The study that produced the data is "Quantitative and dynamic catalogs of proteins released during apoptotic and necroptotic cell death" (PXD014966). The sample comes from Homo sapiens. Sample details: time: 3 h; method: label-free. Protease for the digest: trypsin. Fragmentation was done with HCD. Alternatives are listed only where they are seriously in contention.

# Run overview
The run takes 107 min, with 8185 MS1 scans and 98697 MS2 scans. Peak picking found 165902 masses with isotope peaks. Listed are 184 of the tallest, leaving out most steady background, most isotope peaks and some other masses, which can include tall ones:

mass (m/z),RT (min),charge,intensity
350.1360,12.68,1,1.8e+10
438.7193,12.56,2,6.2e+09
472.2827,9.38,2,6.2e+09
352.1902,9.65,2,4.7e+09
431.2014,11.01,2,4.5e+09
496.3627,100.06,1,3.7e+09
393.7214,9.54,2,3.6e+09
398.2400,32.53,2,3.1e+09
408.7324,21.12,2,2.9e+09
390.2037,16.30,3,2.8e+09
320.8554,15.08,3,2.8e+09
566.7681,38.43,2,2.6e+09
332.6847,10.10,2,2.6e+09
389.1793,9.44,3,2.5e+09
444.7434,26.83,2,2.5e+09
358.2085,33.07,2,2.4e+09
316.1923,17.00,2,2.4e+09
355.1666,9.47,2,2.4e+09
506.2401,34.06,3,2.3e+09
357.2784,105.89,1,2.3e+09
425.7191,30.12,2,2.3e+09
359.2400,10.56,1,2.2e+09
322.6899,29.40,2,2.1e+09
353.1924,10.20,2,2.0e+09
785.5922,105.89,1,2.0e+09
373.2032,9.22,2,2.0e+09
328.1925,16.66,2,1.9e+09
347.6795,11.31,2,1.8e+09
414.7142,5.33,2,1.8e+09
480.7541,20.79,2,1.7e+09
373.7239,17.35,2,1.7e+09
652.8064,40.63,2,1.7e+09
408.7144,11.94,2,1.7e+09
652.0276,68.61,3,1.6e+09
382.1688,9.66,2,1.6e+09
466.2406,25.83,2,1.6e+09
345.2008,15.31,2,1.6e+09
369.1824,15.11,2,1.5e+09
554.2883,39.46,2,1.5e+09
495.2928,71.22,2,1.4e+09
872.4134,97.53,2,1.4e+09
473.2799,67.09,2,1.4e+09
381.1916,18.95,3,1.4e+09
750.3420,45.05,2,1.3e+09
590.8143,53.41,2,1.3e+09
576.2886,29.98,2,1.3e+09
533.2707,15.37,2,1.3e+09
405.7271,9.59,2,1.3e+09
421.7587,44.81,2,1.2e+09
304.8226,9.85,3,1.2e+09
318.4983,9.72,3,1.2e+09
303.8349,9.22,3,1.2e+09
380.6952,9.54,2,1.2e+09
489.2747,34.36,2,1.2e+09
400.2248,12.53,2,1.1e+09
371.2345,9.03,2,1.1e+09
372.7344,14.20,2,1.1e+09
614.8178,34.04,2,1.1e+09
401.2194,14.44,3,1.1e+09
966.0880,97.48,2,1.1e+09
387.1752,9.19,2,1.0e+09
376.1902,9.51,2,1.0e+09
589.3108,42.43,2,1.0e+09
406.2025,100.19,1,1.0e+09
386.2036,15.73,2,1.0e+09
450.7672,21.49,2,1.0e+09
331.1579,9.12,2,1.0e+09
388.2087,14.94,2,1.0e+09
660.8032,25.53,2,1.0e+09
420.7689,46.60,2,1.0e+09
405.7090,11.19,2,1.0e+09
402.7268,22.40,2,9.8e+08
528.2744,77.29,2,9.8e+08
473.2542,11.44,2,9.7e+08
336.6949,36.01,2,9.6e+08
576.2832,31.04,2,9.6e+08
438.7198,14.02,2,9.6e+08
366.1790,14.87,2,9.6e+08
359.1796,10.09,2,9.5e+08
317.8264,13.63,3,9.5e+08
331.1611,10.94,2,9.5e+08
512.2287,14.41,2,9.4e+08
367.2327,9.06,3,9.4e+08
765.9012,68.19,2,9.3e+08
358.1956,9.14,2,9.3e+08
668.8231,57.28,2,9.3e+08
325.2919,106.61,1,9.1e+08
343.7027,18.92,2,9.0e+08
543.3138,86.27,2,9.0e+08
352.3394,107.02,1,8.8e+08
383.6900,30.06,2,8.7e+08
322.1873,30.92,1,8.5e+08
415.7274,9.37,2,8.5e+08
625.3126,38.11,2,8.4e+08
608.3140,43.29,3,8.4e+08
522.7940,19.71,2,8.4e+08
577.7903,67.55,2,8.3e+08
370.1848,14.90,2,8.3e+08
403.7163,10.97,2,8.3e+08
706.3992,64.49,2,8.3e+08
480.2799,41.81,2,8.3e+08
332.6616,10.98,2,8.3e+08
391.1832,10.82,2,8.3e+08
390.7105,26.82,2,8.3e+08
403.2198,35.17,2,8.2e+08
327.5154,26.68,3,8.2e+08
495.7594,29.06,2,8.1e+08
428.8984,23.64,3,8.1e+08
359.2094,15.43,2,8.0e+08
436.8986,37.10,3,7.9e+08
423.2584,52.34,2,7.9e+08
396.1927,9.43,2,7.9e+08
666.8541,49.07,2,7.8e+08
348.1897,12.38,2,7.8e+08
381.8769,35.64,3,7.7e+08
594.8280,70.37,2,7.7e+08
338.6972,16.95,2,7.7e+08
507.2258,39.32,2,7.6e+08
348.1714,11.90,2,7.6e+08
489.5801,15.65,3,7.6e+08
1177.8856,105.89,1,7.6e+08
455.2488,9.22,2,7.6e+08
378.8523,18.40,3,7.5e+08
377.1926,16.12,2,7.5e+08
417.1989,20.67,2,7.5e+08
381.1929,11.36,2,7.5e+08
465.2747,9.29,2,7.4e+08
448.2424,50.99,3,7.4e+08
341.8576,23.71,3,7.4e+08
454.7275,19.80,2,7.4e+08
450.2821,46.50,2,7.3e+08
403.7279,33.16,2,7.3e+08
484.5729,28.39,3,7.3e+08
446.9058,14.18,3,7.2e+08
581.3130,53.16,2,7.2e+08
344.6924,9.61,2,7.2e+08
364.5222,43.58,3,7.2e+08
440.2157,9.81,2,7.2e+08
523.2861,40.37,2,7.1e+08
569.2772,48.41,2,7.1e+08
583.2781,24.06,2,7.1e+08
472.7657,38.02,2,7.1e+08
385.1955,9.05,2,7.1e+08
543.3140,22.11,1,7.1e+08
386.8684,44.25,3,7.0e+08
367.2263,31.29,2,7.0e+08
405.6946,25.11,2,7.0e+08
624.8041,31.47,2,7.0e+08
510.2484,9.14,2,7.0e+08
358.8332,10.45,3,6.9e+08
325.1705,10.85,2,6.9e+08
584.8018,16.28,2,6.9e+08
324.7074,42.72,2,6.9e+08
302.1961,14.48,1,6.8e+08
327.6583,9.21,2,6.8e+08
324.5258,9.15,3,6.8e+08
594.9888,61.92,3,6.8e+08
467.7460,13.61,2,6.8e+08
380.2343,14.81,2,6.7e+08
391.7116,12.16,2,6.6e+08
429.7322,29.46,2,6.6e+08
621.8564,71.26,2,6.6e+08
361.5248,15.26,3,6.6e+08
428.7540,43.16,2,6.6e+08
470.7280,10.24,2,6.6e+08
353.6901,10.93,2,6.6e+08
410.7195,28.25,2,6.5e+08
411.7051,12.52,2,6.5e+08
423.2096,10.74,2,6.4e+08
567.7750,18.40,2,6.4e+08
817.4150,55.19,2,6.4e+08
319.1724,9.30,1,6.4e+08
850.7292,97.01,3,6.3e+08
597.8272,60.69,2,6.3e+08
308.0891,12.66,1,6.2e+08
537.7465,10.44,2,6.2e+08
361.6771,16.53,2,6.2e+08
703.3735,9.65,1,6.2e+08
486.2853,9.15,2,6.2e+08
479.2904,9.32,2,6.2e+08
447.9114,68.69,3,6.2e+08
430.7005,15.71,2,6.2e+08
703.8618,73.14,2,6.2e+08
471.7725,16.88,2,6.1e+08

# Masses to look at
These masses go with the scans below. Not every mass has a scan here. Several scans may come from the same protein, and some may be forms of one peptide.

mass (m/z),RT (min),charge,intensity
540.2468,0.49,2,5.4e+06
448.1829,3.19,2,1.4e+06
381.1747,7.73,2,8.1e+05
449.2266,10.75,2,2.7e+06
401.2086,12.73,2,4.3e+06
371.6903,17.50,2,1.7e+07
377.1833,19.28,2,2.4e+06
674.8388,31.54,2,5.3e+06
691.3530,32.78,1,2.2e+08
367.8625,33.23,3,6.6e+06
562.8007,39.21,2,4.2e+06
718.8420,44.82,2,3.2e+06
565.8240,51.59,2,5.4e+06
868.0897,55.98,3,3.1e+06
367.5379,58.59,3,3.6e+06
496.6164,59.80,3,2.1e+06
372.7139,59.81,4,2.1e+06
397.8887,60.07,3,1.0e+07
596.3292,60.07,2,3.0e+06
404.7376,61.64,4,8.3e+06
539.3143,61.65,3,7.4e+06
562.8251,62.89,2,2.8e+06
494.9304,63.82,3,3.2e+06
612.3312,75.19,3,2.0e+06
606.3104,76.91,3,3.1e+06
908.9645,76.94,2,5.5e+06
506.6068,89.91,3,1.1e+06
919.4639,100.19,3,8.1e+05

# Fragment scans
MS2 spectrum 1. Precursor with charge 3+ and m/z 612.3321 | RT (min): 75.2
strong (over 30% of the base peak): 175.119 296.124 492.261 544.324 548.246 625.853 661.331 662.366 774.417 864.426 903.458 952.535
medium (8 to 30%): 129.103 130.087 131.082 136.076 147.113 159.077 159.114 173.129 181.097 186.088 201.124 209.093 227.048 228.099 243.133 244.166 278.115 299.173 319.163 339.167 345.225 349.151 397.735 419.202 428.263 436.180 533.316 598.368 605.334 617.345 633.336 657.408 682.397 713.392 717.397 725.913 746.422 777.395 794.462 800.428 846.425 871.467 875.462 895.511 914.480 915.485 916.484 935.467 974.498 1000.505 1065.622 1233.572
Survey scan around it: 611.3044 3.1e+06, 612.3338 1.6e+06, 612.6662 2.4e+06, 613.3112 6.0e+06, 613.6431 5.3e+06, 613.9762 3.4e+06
Proposed peptide: EPSASLGQLGTHLAQLGR [very strong]
Identified fragments: 175.119 y1, 345.225 y3, 544.324 y5, 657.408 y6, 794.462 y7, 397.735 y7^2+, 895.511 y8, 952.535 y9, 1065.622 y10, 533.316 y10^2+, 625.853 y12^2+, 682.397 y13^2+, 725.913 y14^2+, 617.345 y12-17^2+, 717.397 y14-17^2+, 209.093 b2-18, 296.124 b3-18, 299.173 int. LGQ
Another precursor seems to contribute: RFDEILEASDGIM(+15.99)VAR [z=3] - 419.202 b3, 492.261 y4, 548.246 b4, 661.331 b5, 662.366 y6, 774.417 b6, 777.395 y7, 864.426 y8, 903.458 b7, 935.467 y9, 974.498 b8, 1233.572 b11

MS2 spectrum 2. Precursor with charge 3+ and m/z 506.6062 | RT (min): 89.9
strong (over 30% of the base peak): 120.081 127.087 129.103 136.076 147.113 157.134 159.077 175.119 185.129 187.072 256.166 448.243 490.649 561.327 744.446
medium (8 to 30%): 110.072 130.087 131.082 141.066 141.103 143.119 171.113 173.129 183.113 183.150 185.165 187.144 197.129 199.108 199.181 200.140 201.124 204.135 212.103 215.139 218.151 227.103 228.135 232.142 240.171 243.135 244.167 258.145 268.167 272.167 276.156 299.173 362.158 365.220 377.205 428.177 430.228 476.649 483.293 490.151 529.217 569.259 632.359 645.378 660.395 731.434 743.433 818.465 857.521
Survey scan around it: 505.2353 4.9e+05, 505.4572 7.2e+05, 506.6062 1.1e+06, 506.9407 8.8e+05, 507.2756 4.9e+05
Proposed peptide: GELESALSAVIATEK [very strong]
Identified fragments: 147.113 y1, 276.156 y2, 377.205 y3, 448.243 y4, 561.327 y5, 660.395 y6, 731.434 y7, 818.465 y8, 187.072 b2, 129.103 y1-18, 130.087 y1-17, 258.145 y2-18, 430.228 y4-18, 569.259 b6-18, 159.077 a2

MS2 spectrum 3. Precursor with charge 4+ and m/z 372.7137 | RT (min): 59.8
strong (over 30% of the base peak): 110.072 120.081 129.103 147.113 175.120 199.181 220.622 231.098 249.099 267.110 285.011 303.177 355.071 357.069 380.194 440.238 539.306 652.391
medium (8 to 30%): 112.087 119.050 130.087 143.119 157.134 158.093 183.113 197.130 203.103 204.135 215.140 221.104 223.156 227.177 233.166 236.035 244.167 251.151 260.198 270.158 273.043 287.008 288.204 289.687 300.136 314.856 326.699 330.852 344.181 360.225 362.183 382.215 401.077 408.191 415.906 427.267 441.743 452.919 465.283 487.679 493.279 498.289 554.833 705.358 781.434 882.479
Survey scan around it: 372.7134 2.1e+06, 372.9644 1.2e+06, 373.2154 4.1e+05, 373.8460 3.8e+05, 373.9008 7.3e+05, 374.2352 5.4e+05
Proposed peptide: LEHLITELVHQR [very strong]
Identified fragments: 175.120 y1, 303.177 y2, 440.238 y3, 220.622 y3^2+, 539.306 y4, 270.158 y4^2+, 652.391 y5, 326.699 y5^2+, 781.434 y6, 882.479 y7, 441.743 y7^2+, 498.289 y8^2+, 554.833 y9^2+, 415.906 y10^3+, 380.194 b3, 493.279 b4, 158.093 y1-17, 382.215 y6-18^2+, 362.183 b3-18, 215.140 a2, 465.283 a4, 199.181 int. LI-28, 203.103 int. TE-28, 223.156 int. HL-28, 227.177 int. LI, 231.098 int. TE, 249.099 int. EH-18, 251.151 int. HL, 267.110 int. EH, 344.181 int. ITE, 110.072 H immonium, 112.087 R-17 immonium

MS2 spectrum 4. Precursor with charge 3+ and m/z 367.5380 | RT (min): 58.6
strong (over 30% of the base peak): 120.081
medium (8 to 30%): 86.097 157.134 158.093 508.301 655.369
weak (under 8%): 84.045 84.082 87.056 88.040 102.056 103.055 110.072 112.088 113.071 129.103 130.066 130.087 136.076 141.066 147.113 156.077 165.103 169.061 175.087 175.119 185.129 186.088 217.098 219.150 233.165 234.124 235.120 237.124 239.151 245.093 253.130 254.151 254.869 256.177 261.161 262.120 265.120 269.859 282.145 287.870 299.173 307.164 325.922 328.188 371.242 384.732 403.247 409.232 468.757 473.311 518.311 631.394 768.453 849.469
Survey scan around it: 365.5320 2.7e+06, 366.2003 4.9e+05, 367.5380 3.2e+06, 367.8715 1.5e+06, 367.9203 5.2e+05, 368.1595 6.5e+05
Proposed peptide: FNALFVRPH [very strong]
Identified fragments: 156.077 y1, 253.130 y2, 409.232 y3, 508.301 y4, 655.369 y5, 328.188 y5^2+, 768.453 y6, 384.732 y6^2+, 262.120 b2, 235.120 y2-18, 468.757 y8-17^2+, 245.093 b2-17, 234.124 a2, 157.134 int. AL-28, 158.093 int. NA-28, 185.129 int. AL, 186.088 int. NA, 233.165 int. LF-28, 256.177 int. VR, 261.161 int. LF, 299.173 int. NAL, 403.247 int. FVR, 86.097 L/I immonium, 87.056 N immonium, 110.072 H immonium, 112.088 R-17 immonium, 120.081 F immonium

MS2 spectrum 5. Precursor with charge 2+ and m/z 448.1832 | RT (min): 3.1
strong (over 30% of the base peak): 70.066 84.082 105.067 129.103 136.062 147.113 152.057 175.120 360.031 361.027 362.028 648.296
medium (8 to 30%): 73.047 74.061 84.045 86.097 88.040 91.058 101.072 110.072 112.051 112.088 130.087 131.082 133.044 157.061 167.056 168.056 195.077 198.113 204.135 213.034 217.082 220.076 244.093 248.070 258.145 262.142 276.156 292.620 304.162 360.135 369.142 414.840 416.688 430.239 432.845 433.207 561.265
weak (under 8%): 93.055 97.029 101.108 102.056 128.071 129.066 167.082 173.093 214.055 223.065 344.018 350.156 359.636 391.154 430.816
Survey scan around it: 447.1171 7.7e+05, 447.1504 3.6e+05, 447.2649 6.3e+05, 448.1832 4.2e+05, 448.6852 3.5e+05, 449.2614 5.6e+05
Proposed peptide: SC(+57.02)SQEER [strong]
Identified fragments: 175.120 y1, 304.162 y2, 433.207 y3, 561.265 y4, 648.296 y5, 248.070 b2, 220.076 a2, 84.045 E-18 immonium, 101.072 Q immonium, 102.056 E immonium, 112.088 R-17 immonium, 133.044 C(cam) immonium

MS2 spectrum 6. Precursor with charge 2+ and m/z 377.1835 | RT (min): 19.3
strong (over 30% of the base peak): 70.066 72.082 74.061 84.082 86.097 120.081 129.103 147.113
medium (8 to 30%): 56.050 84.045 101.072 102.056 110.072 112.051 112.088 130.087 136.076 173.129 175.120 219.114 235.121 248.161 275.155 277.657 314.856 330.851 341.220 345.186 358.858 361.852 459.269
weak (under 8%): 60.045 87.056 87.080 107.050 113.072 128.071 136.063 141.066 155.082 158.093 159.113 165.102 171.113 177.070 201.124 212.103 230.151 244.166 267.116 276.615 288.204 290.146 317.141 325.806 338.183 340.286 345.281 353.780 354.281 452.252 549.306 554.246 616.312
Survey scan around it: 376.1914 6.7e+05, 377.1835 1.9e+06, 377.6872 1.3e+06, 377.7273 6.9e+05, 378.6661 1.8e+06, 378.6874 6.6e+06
Proposed peptide: M(+15.99)GPGFTK [very strong]
Identified fragments: 147.113 y1, 248.161 y2, 452.252 y4, 549.306 y5, 275.155 y5^2+, 129.103 y1-18, 130.087 y1-17, 230.151 y2-18, 141.066 b2-64, 177.070 a2, 345.186 parent-64^2+, 212.103 int. GPG, 70.066 P immonium, 74.061 T immonium, 84.082 K-17 immonium, 120.081 F immonium

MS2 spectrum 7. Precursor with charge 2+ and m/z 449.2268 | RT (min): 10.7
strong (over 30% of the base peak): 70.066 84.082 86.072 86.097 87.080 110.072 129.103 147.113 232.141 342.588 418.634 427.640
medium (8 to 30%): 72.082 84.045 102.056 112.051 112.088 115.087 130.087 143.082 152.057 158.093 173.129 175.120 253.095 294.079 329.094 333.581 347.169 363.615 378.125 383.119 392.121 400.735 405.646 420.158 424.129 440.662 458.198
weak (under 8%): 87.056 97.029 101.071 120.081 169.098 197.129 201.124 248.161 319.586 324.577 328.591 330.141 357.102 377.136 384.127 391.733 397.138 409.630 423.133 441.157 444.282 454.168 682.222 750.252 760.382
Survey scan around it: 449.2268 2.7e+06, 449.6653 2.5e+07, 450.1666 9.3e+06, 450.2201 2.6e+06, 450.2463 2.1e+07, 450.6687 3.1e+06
Proposed peptide: HDGGSPSIK [very strong]
Identified fragments: 147.113 y1, 444.282 y4, 760.382 y8, 253.095 b2, 454.168 b5, 129.103 y1-18, 130.087 y1-17, 70.066 P immonium, 84.082 K-17 immonium, 86.097 L/I immonium, 110.072 H immonium

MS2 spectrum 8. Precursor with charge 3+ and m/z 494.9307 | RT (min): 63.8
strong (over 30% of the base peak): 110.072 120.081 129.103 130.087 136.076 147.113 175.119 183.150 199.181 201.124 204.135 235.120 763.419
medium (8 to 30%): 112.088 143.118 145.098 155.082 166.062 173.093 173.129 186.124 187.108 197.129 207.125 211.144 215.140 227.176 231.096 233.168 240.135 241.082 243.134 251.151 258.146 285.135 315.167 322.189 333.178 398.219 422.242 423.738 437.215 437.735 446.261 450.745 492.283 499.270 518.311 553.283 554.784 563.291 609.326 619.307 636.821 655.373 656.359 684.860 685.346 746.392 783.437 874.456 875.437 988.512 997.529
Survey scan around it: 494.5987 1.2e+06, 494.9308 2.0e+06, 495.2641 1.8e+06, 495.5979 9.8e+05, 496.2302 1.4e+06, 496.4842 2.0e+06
Proposed peptide: PLFHLEHYIEGK [very strong]
Identified fragments: 147.113 y1, 204.135 y2, 333.178 y3, 446.261 y4, 609.326 y5, 746.392 y6, 875.437 y7, 988.512 y8, 563.291 y9^2+, 636.821 y10^2+, 211.144 b2, 874.456 b7, 437.735 b7^2+, 129.103 y1-18, 130.087 y1-17, 186.124 y2-18, 187.108 y2-17, 315.167 y3-18, 554.784 y9-17^2+, 684.860 y11-17^2+, 183.150 a2, 215.140 int. LE-28, 243.134 int. LE, 251.151 int. HL, 285.135 int. FH, 398.219 int. LFH, 110.072 H immonium, 120.081 F immonium, 136.076 Y immonium

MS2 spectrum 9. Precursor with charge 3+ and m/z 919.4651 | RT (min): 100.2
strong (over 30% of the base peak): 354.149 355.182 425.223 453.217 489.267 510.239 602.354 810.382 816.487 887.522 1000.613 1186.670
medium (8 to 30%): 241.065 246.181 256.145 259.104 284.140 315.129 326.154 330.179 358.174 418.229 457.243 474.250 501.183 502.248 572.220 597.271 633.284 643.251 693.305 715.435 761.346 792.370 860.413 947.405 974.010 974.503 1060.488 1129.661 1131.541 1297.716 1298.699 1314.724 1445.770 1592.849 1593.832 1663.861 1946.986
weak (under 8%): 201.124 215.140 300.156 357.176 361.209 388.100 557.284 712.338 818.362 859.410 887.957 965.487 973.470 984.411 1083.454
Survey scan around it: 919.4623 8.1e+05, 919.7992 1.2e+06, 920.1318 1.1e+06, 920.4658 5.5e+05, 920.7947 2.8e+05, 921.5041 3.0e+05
Proposed peptide: C(+39.99)PLVGSNVPWAFMQGEIATILAGDVK [moderate]
Identified fragments: 246.181 y2, 361.209 y3, 418.229 y4, 489.267 y5, 602.354 y6, 715.435 y7, 816.487 y8, 887.522 y9, 1000.613 y10, 1186.670 y12, 1314.724 y13, 1445.770 y14, 1592.849 y15, 1663.861 y16, 974.010 y18^2+, 241.065 b2, 354.149 b3, 453.217 b4, 510.239 b5, 597.271 b6, 810.382 b8, 965.487 y18-17^2+, 693.305 b7-18, 792.370 b8-18, 326.154 a3, 425.223 a4, 215.140 int. TI, 256.145 int. PW-28, 259.104 int. GSN, 284.140 int. PW, 300.156 int. GEI, 315.129 int. QGE, 357.176 int. LAGD, 358.174 int. VGSN, 502.248 int. PWAF, 633.284 int. PWAFM, 761.346 int. PWAFMQ

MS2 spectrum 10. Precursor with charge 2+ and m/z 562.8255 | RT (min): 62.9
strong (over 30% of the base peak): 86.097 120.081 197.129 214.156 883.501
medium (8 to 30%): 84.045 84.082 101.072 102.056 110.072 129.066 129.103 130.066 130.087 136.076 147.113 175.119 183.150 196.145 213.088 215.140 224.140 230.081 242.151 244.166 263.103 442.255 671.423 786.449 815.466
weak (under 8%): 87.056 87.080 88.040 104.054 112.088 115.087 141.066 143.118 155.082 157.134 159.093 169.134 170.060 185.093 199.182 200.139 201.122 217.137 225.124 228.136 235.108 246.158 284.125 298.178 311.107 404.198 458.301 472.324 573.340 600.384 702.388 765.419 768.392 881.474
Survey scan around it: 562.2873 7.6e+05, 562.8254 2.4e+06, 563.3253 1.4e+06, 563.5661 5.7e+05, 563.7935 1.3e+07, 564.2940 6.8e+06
Proposed peptide: QLPDAQLLAR [very strong]
Identified fragments: 175.119 y1, 246.158 y2, 472.324 y4, 600.384 y5, 671.423 y6, 786.449 y7, 883.501 y8, 442.255 y8^2+, 242.151 b2, 224.140 b2-18, 225.124 b2-17, 101.072 a1, 214.156 a2, 284.125 int. PDA, 84.045 Q-17 immonium, 86.097 L/I immonium, 88.040 D immonium, 112.088 R-17 immonium

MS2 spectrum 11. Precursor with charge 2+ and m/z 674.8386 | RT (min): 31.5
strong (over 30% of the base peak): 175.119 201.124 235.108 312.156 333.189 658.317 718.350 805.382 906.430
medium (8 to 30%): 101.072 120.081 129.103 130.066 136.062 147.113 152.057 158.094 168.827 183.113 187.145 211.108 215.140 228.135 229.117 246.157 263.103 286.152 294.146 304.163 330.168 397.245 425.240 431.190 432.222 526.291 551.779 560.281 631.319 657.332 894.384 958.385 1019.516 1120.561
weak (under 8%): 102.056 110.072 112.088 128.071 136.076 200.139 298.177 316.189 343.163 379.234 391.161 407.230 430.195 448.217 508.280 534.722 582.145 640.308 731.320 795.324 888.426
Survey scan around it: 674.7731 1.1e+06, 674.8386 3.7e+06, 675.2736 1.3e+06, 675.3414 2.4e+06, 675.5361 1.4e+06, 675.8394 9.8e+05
Proposed peptide: EVTLTSSAQGEAR [very strong]
Identified fragments: 175.119 y1, 246.157 y2, 432.222 y4, 560.281 y5, 805.382 y8, 906.430 y9, 1019.516 y10, 1120.561 y11, 229.117 b2, 330.168 b3, 158.094 y1-17, 888.426 y9-18, 551.779 y11-18^2+, 211.108 b2-18, 312.156 b3-18, 425.240 b4-18, 526.291 b5-18, 102.056 a1, 201.124 a2, 187.145 int. TL-28, 215.140 int. TL, 298.177 int. TLT-18, 316.189 int. TLT, 101.072 Q immonium, 112.088 R-17 immonium

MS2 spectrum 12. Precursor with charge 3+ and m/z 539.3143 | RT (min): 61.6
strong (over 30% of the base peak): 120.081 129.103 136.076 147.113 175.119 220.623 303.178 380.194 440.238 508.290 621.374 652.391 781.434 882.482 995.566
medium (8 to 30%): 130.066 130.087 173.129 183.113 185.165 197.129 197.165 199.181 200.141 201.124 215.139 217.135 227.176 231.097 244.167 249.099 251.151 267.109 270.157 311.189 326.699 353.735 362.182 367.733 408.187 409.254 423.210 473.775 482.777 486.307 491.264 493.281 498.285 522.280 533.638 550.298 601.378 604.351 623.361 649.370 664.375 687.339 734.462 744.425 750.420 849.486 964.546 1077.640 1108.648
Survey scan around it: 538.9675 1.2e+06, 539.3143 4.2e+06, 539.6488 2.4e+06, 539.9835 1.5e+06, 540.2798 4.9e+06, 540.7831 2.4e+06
Compared with scan 3, the neutral mass is about 128.10 Da heavier. Shared peaks include that scan's y3, y3^2+, y4^2+, y5, y5^2+, y6, y7 and y8^2+. Moved by the same mass: that scan's b3 to 508.290 (b4 here), b4 to 621.374 (b5 here).
Proposed peptide: KLEHLITELVHQR [very strong]
Identified fragments: 175.119 y1, 303.178 y2, 440.238 y3, 220.623 y3^2+, 270.157 y4^2+, 652.391 y5, 326.699 y5^2+, 781.434 y6, 882.482 y7, 995.566 y8, 498.285 y8^2+, 1108.648 y9, 623.361 y10^2+, 744.425 y12^2+, 508.290 b4, 621.374 b5, 311.189 b5^2+, 734.462 b6, 367.733 b6^2+, 964.546 b8, 482.777 b8^2+, 1077.640 b9, 423.210 y3-17, 522.280 y4-17, 491.264 b4-17, 604.351 b5-17, 409.254 b7-18^2+, 473.775 b8-18^2+, 533.638 parent-17^3+, 197.129 int. IT-18, 199.181 int. LI-28, 215.139 int. IT, 227.176 int. LI, 231.097 int. TE, 249.099 int. EH-18, 251.151 int. HL, 267.109 int. EH, 362.182 int. LEH-18, 380.194 int. LEH, 493.281 int. LEHL

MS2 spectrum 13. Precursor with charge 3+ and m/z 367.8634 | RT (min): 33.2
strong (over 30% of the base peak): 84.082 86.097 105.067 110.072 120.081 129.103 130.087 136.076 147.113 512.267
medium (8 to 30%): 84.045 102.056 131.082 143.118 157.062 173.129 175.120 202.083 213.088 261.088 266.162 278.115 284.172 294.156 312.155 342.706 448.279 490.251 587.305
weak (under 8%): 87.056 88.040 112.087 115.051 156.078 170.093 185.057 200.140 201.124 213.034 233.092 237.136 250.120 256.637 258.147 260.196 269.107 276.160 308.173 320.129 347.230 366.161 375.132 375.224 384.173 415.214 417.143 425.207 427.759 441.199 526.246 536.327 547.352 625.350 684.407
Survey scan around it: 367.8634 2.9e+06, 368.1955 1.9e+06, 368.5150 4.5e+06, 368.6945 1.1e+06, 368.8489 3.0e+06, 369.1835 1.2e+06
Proposed peptide: SC(+57.02)GLHVTSIK [very strong]
Identified fragments: 147.113 y1, 260.196 y2, 347.230 y3, 448.279 y4, 547.352 y5, 684.407 y6, 342.706 y6^2+, 427.759 y8^2+, 129.103 y1-18, 130.087 y1-17, 308.173 int. GLH, 84.082 K-17 immonium, 86.097 L/I immonium, 110.072 H immonium

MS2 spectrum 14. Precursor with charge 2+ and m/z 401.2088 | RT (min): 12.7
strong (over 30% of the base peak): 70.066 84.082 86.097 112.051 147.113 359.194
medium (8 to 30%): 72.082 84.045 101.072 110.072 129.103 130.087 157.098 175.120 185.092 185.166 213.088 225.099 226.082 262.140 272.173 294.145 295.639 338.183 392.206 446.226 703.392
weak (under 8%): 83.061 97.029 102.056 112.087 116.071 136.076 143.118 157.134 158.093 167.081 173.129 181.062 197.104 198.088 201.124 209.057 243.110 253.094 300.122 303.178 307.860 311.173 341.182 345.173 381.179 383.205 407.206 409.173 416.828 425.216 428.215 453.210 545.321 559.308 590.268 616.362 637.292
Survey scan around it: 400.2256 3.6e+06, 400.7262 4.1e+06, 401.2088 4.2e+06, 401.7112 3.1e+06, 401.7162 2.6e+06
Proposed peptide: QNISPDK [very strong]
Identified fragments: 147.113 y1, 262.140 y2, 359.194 y3, 446.226 y4, 559.308 y5, 243.110 b2, 129.103 y1-18, 130.087 y1-17, 341.182 y3-18, 428.215 y4-18, 225.099 b2-18, 226.082 b2-17, 338.183 b3-18, 425.216 b4-18, 637.292 b6-18, 101.072 a1, 392.206 parent-18^2+, 157.098 int. SP-28, 167.081 int. SP-18, 173.129 int. IS-28, 185.092 int. SP, 201.124 int. IS, 213.088 int. PD, 300.122 int. SPD, 70.066 P immonium, 84.045 Q-17 immonium, 84.082 K-17 immonium, 86.097 L/I immonium

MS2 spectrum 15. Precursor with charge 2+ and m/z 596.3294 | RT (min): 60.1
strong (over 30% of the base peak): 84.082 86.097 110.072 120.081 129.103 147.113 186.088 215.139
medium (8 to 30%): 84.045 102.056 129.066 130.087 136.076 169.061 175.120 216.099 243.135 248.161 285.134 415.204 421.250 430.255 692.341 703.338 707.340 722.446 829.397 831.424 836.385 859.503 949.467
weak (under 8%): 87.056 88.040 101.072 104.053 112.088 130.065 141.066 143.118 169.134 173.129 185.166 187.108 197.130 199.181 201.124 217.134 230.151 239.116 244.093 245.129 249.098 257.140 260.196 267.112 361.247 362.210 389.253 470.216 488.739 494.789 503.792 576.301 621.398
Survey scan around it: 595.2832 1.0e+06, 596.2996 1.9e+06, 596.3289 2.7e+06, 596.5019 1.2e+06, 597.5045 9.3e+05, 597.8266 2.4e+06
Proposed peptide: GQFHTFLLTK [very strong]
Identified fragments: 147.113 y1, 248.161 y2, 361.247 y3, 621.398 y5, 722.446 y6, 859.503 y7, 430.255 y7^2+, 503.792 y8^2+, 186.088 b2, 470.216 b4, 831.424 b7, 129.103 y1-18, 130.087 y1-17, 230.151 y2-18, 421.250 y7-18^2+, 494.789 y8-18^2+, 169.061 b2-17, 197.130 int. LT-18, 215.139 int. LT, 239.116 int. HT, 257.140 int. FH-28, 285.134 int. FH, 362.210 int. TFL, 84.045 Q-17 immonium, 84.082 K-17 immonium, 86.097 L/I immonium, 101.072 Q immonium, 110.072 H immonium, 120.081 F immonium

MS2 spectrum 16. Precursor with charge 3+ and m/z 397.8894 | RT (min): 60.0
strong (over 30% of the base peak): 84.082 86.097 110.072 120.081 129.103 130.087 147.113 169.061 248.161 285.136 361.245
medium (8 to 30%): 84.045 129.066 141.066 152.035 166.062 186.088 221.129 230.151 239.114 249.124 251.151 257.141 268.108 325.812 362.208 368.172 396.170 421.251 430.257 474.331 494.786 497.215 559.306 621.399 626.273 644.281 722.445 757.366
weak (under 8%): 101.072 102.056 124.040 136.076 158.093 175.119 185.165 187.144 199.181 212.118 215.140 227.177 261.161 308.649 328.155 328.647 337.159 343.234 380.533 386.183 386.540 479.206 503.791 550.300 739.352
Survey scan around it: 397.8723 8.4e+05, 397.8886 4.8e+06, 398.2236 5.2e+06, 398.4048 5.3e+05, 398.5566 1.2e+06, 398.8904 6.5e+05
Same neutral mass as scan 15, in a different charge state and at about the same time. Shared peaks include that scan's b2, y1, y2, y3, y5, y6, y7^2+ and y8^2+.
Proposed peptide: GQFHTFLLTK [very strong]
Identified fragments: 147.113 y1, 248.161 y2, 361.245 y3, 474.331 y4, 621.399 y5, 722.445 y6, 430.257 y7^2+, 503.791 y8^2+, 186.088 b2, 129.103 y1-18, 130.087 y1-17, 230.151 y2-18, 343.234 y3-18, 421.251 y7-18^2+, 494.786 y8-18^2+, 559.306 y9-17^2+, 169.061 b2-17, 158.093 a2, 187.144 int. LT-28, 199.181 int. LL-28, 215.140 int. LT, 221.129 int. TF-28, 227.177 int. LL, 239.114 int. HT, 249.124 int. TF, 257.141 int. FH-28, 261.161 int. FL, 285.136 int. FH, 362.208 int. TFL, 368.172 int. FHT-18, 386.183 int. FHT, 84.045 Q-17 immonium, 84.082 K-17 immonium, 86.097 L/I immonium, 101.072 Q immonium, 110.072 H immonium, 120.081 F immonium

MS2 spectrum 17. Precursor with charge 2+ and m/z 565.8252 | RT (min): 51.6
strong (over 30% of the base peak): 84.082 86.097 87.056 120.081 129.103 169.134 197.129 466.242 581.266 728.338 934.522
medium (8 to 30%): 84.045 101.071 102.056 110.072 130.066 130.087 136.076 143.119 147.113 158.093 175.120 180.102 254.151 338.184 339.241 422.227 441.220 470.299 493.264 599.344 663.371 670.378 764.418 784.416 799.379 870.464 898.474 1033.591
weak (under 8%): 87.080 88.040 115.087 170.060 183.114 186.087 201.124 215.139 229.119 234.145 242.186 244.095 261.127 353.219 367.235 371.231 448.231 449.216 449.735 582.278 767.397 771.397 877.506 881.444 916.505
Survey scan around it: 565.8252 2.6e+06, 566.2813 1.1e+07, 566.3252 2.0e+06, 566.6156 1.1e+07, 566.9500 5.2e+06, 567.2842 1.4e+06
Proposed peptide: PVGLTGLATSSK [very strong]
Identified fragments: 147.113 y1, 234.145 y2, 422.227 y4, 493.264 y5, 663.371 y7, 764.418 y8, 877.506 y9, 934.522 y10, 1033.591 y11, 197.129 b2, 254.151 b3, 367.235 b4, 129.103 y1-18, 130.087 y1-17, 916.505 y10-18, 169.134 a2, 339.241 a4, 371.231 int. VGLT, 84.082 K-17 immonium, 86.097 L/I immonium

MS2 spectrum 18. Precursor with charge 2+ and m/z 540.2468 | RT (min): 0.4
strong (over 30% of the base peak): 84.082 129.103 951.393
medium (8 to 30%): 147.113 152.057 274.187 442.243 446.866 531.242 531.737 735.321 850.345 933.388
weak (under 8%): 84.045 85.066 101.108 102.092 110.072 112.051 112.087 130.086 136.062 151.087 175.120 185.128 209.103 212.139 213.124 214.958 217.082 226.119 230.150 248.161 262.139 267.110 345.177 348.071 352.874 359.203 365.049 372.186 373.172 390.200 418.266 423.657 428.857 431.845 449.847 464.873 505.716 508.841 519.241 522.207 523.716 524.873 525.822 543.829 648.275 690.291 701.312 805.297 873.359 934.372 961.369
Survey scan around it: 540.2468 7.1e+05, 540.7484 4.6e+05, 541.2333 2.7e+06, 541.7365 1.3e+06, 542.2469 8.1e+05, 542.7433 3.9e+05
Proposed peptide: KTDSEEQDK [very strong]
Identified fragments: 147.113 y1, 262.139 y2, 390.200 y3, 519.241 y4, 648.275 y5, 735.321 y6, 850.345 y7, 951.393 y8, 230.150 b2, 345.177 b3, 690.291 b6, 933.388 b8, 129.103 y1-18, 130.086 y1-17, 372.186 y3-18, 373.172 y3-17, 934.372 y8-17, 212.139 b2-18, 213.124 b2-17, 101.108 a1, 531.242 parent-18^2+, 531.737 parent-17^2+, 84.045 E-18 immonium, 84.082 K-17 immonium

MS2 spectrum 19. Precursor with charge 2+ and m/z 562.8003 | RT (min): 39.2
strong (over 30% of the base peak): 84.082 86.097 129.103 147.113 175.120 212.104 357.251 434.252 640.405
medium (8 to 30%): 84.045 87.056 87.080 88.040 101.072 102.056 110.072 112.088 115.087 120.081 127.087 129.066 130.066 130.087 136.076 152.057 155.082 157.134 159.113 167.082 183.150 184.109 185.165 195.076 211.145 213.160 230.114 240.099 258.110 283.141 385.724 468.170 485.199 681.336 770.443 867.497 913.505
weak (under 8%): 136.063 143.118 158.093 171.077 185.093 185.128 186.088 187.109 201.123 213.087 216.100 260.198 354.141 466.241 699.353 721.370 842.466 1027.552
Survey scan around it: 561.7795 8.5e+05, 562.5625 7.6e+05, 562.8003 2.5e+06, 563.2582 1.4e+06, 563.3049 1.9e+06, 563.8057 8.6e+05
Proposed peptide: PNASDPSVPLK [very strong]
Identified fragments: 147.113 y1, 260.198 y2, 357.251 y3, 640.405 y6, 842.466 y8, 913.505 y9, 1027.552 y10, 212.104 b2, 283.141 b3, 485.199 b5, 129.103 y1-18, 130.087 y1-17, 195.076 b2-17, 468.170 b5-17, 184.109 a2, 84.082 K-17 immonium, 86.097 L/I immonium, 87.056 N immonium, 88.040 D immonium

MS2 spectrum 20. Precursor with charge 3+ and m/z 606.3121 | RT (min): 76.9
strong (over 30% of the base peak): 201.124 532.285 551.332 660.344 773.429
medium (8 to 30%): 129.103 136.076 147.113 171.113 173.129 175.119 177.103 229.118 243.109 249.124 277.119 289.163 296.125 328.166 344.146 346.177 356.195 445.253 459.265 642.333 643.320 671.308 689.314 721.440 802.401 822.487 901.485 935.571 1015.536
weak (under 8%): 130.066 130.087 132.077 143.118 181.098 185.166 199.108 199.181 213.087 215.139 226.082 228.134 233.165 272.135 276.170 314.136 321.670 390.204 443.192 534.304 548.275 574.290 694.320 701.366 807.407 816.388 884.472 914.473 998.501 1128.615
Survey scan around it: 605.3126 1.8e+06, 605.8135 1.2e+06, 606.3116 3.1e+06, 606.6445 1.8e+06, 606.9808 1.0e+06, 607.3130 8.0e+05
Proposed peptide: VEDPTFLNQLQSGVNR [very strong]
Identified fragments: 175.119 y1, 289.163 y2, 445.253 y4, 532.285 y5, 660.344 y6, 773.429 y7, 901.485 y8, 1015.536 y9, 1128.615 y10, 229.118 b2, 344.146 b3, 689.314 b6, 802.401 b7, 272.135 y2-17, 642.333 y6-18, 643.320 y6-17, 321.670 y6-18^2+, 998.501 y9-17, 671.308 b6-18, 201.124 a2, 171.113 int. PT-28, 181.098 int. PT-18, 199.108 int. PT, 213.087 int. DP, 228.134 int. LN, 243.109 int. NQ, 249.124 int. TF, 296.125 int. DPT-18, 314.136 int. DPT, 328.166 int. PTF-18, 346.177 int. PTF, 356.195 int. LNQ, 701.366 int. PTFLNQ

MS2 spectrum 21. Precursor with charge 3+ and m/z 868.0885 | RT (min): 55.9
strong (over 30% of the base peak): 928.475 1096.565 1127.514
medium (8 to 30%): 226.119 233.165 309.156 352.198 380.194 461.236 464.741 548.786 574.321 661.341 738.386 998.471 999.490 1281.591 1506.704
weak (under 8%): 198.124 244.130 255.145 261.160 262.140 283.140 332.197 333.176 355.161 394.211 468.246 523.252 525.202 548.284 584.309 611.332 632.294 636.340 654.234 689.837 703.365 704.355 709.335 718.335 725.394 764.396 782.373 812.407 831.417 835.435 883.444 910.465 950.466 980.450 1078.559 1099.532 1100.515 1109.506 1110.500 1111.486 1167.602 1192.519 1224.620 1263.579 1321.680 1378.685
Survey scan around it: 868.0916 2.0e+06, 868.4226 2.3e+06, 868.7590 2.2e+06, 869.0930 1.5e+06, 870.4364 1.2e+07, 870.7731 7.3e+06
Proposed peptide: FLAAAHNSADEPGPGAPAPQELGAADK [very strong]
Identified fragments: 262.140 y2, 333.176 y3, 461.236 y5, 574.321 y6, 703.365 y7, 831.417 y8, 928.475 y9, 464.741 y9^2+, 1096.565 y11, 548.786 y11^2+, 1167.602 y12, 584.309 y12^2+, 1224.620 y13, 1321.680 y14, 661.341 y14^2+, 1378.685 y15, 738.386 y16^2+, 1100.515 y23^2+, 261.160 b2, 332.197 b3, 611.332 b6, 812.407 b8, 883.444 b9, 998.471 b10, 1127.514 b11, 1281.591 b13, 718.335 b15^2+, 1506.704 b16, 244.130 y2-18, 910.465 y9-18, 1078.559 y11-18, 980.450 b10-18, 1109.506 b11-18, 1263.579 b13-18, 632.294 b13-18^2+, 709.335 b15-18^2+, 233.165 a2, 198.124 int. PQ-28, 226.119 int. PQ, 283.140 int. GPGA, 309.156 int. PGPG, 355.161 int. PQE, 380.194 int. PGPGA, 394.211 int. PAPQ, 468.246 int. PQEL, 523.252 int. PAPQE, 636.340 int. PAPQEL

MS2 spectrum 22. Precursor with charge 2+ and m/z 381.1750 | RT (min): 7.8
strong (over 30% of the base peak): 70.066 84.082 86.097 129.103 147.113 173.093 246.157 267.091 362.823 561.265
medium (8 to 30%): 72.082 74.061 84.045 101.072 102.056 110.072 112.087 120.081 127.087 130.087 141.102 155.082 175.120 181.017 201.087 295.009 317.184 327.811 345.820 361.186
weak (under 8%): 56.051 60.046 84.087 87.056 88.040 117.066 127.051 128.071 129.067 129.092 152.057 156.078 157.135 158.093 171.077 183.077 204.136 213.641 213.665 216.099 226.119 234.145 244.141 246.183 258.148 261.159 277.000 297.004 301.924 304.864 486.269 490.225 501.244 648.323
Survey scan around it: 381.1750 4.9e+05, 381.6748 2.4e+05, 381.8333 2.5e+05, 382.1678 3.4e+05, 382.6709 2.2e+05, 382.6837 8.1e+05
Proposed peptide: AEAEDAR [strong]
Identified fragments: 175.120 y1, 246.157 y2, 361.186 y3, 490.225 y4, 561.265 y5, 201.087 b2, 158.093 y1-17, 183.077 b2-18, 173.093 a2, 84.045 E-18 immonium, 88.040 D immonium, 102.056 E immonium, 112.087 R-17 immonium

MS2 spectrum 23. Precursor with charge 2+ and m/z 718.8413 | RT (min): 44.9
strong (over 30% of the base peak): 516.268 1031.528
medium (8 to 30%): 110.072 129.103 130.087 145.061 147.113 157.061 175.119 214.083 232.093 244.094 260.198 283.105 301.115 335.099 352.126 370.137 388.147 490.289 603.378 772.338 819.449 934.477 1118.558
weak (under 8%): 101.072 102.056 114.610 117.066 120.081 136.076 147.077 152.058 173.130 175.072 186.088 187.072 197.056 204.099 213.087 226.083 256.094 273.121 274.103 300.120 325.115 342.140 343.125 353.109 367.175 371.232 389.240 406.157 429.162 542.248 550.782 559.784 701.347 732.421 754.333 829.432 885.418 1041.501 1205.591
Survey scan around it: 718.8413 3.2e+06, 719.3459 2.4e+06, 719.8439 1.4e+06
Proposed peptide: SGSSSPDSEITELK [very strong]
Identified fragments: 147.113 y1, 260.198 y2, 389.240 y3, 490.289 y4, 603.378 y5, 732.421 y6, 819.449 y7, 934.477 y8, 1031.528 y9, 516.268 y9^2+, 1118.558 y10, 559.784 y10^2+, 1205.591 y11, 145.061 b2, 232.093 b3, 406.157 b5, 129.103 y1-18, 130.087 y1-17, 371.232 y3-18, 550.782 y10-18^2+, 214.083 b3-18, 301.115 b4-18, 388.147 b5-18, 117.066 a2, 204.099 a3, 147.077 int. SS-28, 157.061 int. SS-18, 175.072 int. SS, 213.087 int. PD, 300.120 int. SPD, 429.162 int. PDSE, 542.248 int. PDSEI, 102.056 E immonium

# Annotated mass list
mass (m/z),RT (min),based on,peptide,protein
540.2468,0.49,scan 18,KTDSEEQDK,POLE3
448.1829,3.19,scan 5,SC(+57.02)SQEER,PMM2
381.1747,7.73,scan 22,AEAEDAR,SPAG9 (or a close relative)
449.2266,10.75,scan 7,HDGGSPSIK,MED1
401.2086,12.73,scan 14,QNISPDK,DYNC1H1
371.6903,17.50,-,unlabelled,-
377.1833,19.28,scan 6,M(+15.99)GPGFTK,PTGS1
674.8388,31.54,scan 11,EVTLTSSAQGEAR,GOLGA8N (or a close relative)
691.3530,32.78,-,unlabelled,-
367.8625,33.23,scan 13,SC(+57.02)GLHVTSIK,CTPS1
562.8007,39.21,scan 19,PNASDPSVPLK,MGME1
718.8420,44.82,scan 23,SGSSSPDSEITELK,CTPS1
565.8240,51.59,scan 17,PVGLTGLATSSK,INTS12
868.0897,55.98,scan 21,FLAAAHNSADEPGPGAPAPQELGAADK,GOLGA8N (or a close relative)
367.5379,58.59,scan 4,FNALFVRPH,DYNC1H1
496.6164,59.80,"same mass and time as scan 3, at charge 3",LEHLITELVHQR,DYNC1H1
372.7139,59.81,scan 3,LEHLITELVHQR,DYNC1H1
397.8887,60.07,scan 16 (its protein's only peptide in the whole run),GQFHTFLLTK,LILRA2 (rests on one peptide)
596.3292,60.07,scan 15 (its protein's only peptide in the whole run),GQFHTFLLTK,LILRA2 (rests on one peptide)
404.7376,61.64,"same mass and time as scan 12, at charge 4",KLEHLITELVHQR,DYNC1H1
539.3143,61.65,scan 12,KLEHLITELVHQR,DYNC1H1
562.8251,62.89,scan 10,QLPDAQLLAR,PTGS1
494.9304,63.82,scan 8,PLFHLEHYIEGK,EEF2K
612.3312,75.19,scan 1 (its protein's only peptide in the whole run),EPSASLGQLGTHLAQLGR,IGFLR1 (rests on one peptide)
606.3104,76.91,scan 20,VEDPTFLNQLQSGVNR,DYNC1H1
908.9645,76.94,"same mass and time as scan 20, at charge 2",VEDPTFLNQLQSGVNR,DYNC1H1
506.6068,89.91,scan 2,GELESALSAVIATEK,GOLGA8N (or a close relative)
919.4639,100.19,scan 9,C(+39.99)PLVGSNVPWAFMQGEIATILAGDVK (uncertain),"IRF2BP2 (or a close relative), if the peptide is right"

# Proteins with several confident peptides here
- Scans 2, 11 and 21: 3 peptides of Golgin subfamily A member 8N (GOLGA8N, F8WBI6). These scans cover residues 178-192, 546-572 and 578-590 of its 632 residues. Each could also come from a close relative.
- Scans 3, 4, 12, 14 and 20: 5 peptides of Cytoplasmic dynein 1 heavy chain 1 (DYNC1H1, Q14204). These scans cover residues 236-251, 588-596, 1807-1819 and 4231-4237 of its 4646 residues.
- Scans 6 and 10: 2 peptides of Prostaglandin G/H synthase 1 (PTGS1, P23219). These scans cover residues 169-178 and 215-221 of its 599 residues.
- Scans 13 and 23: 2 peptides of CTP synthase 1 (CTPS1, P17812). These scans cover residues 29-38 and 571-584 of its 591 residues.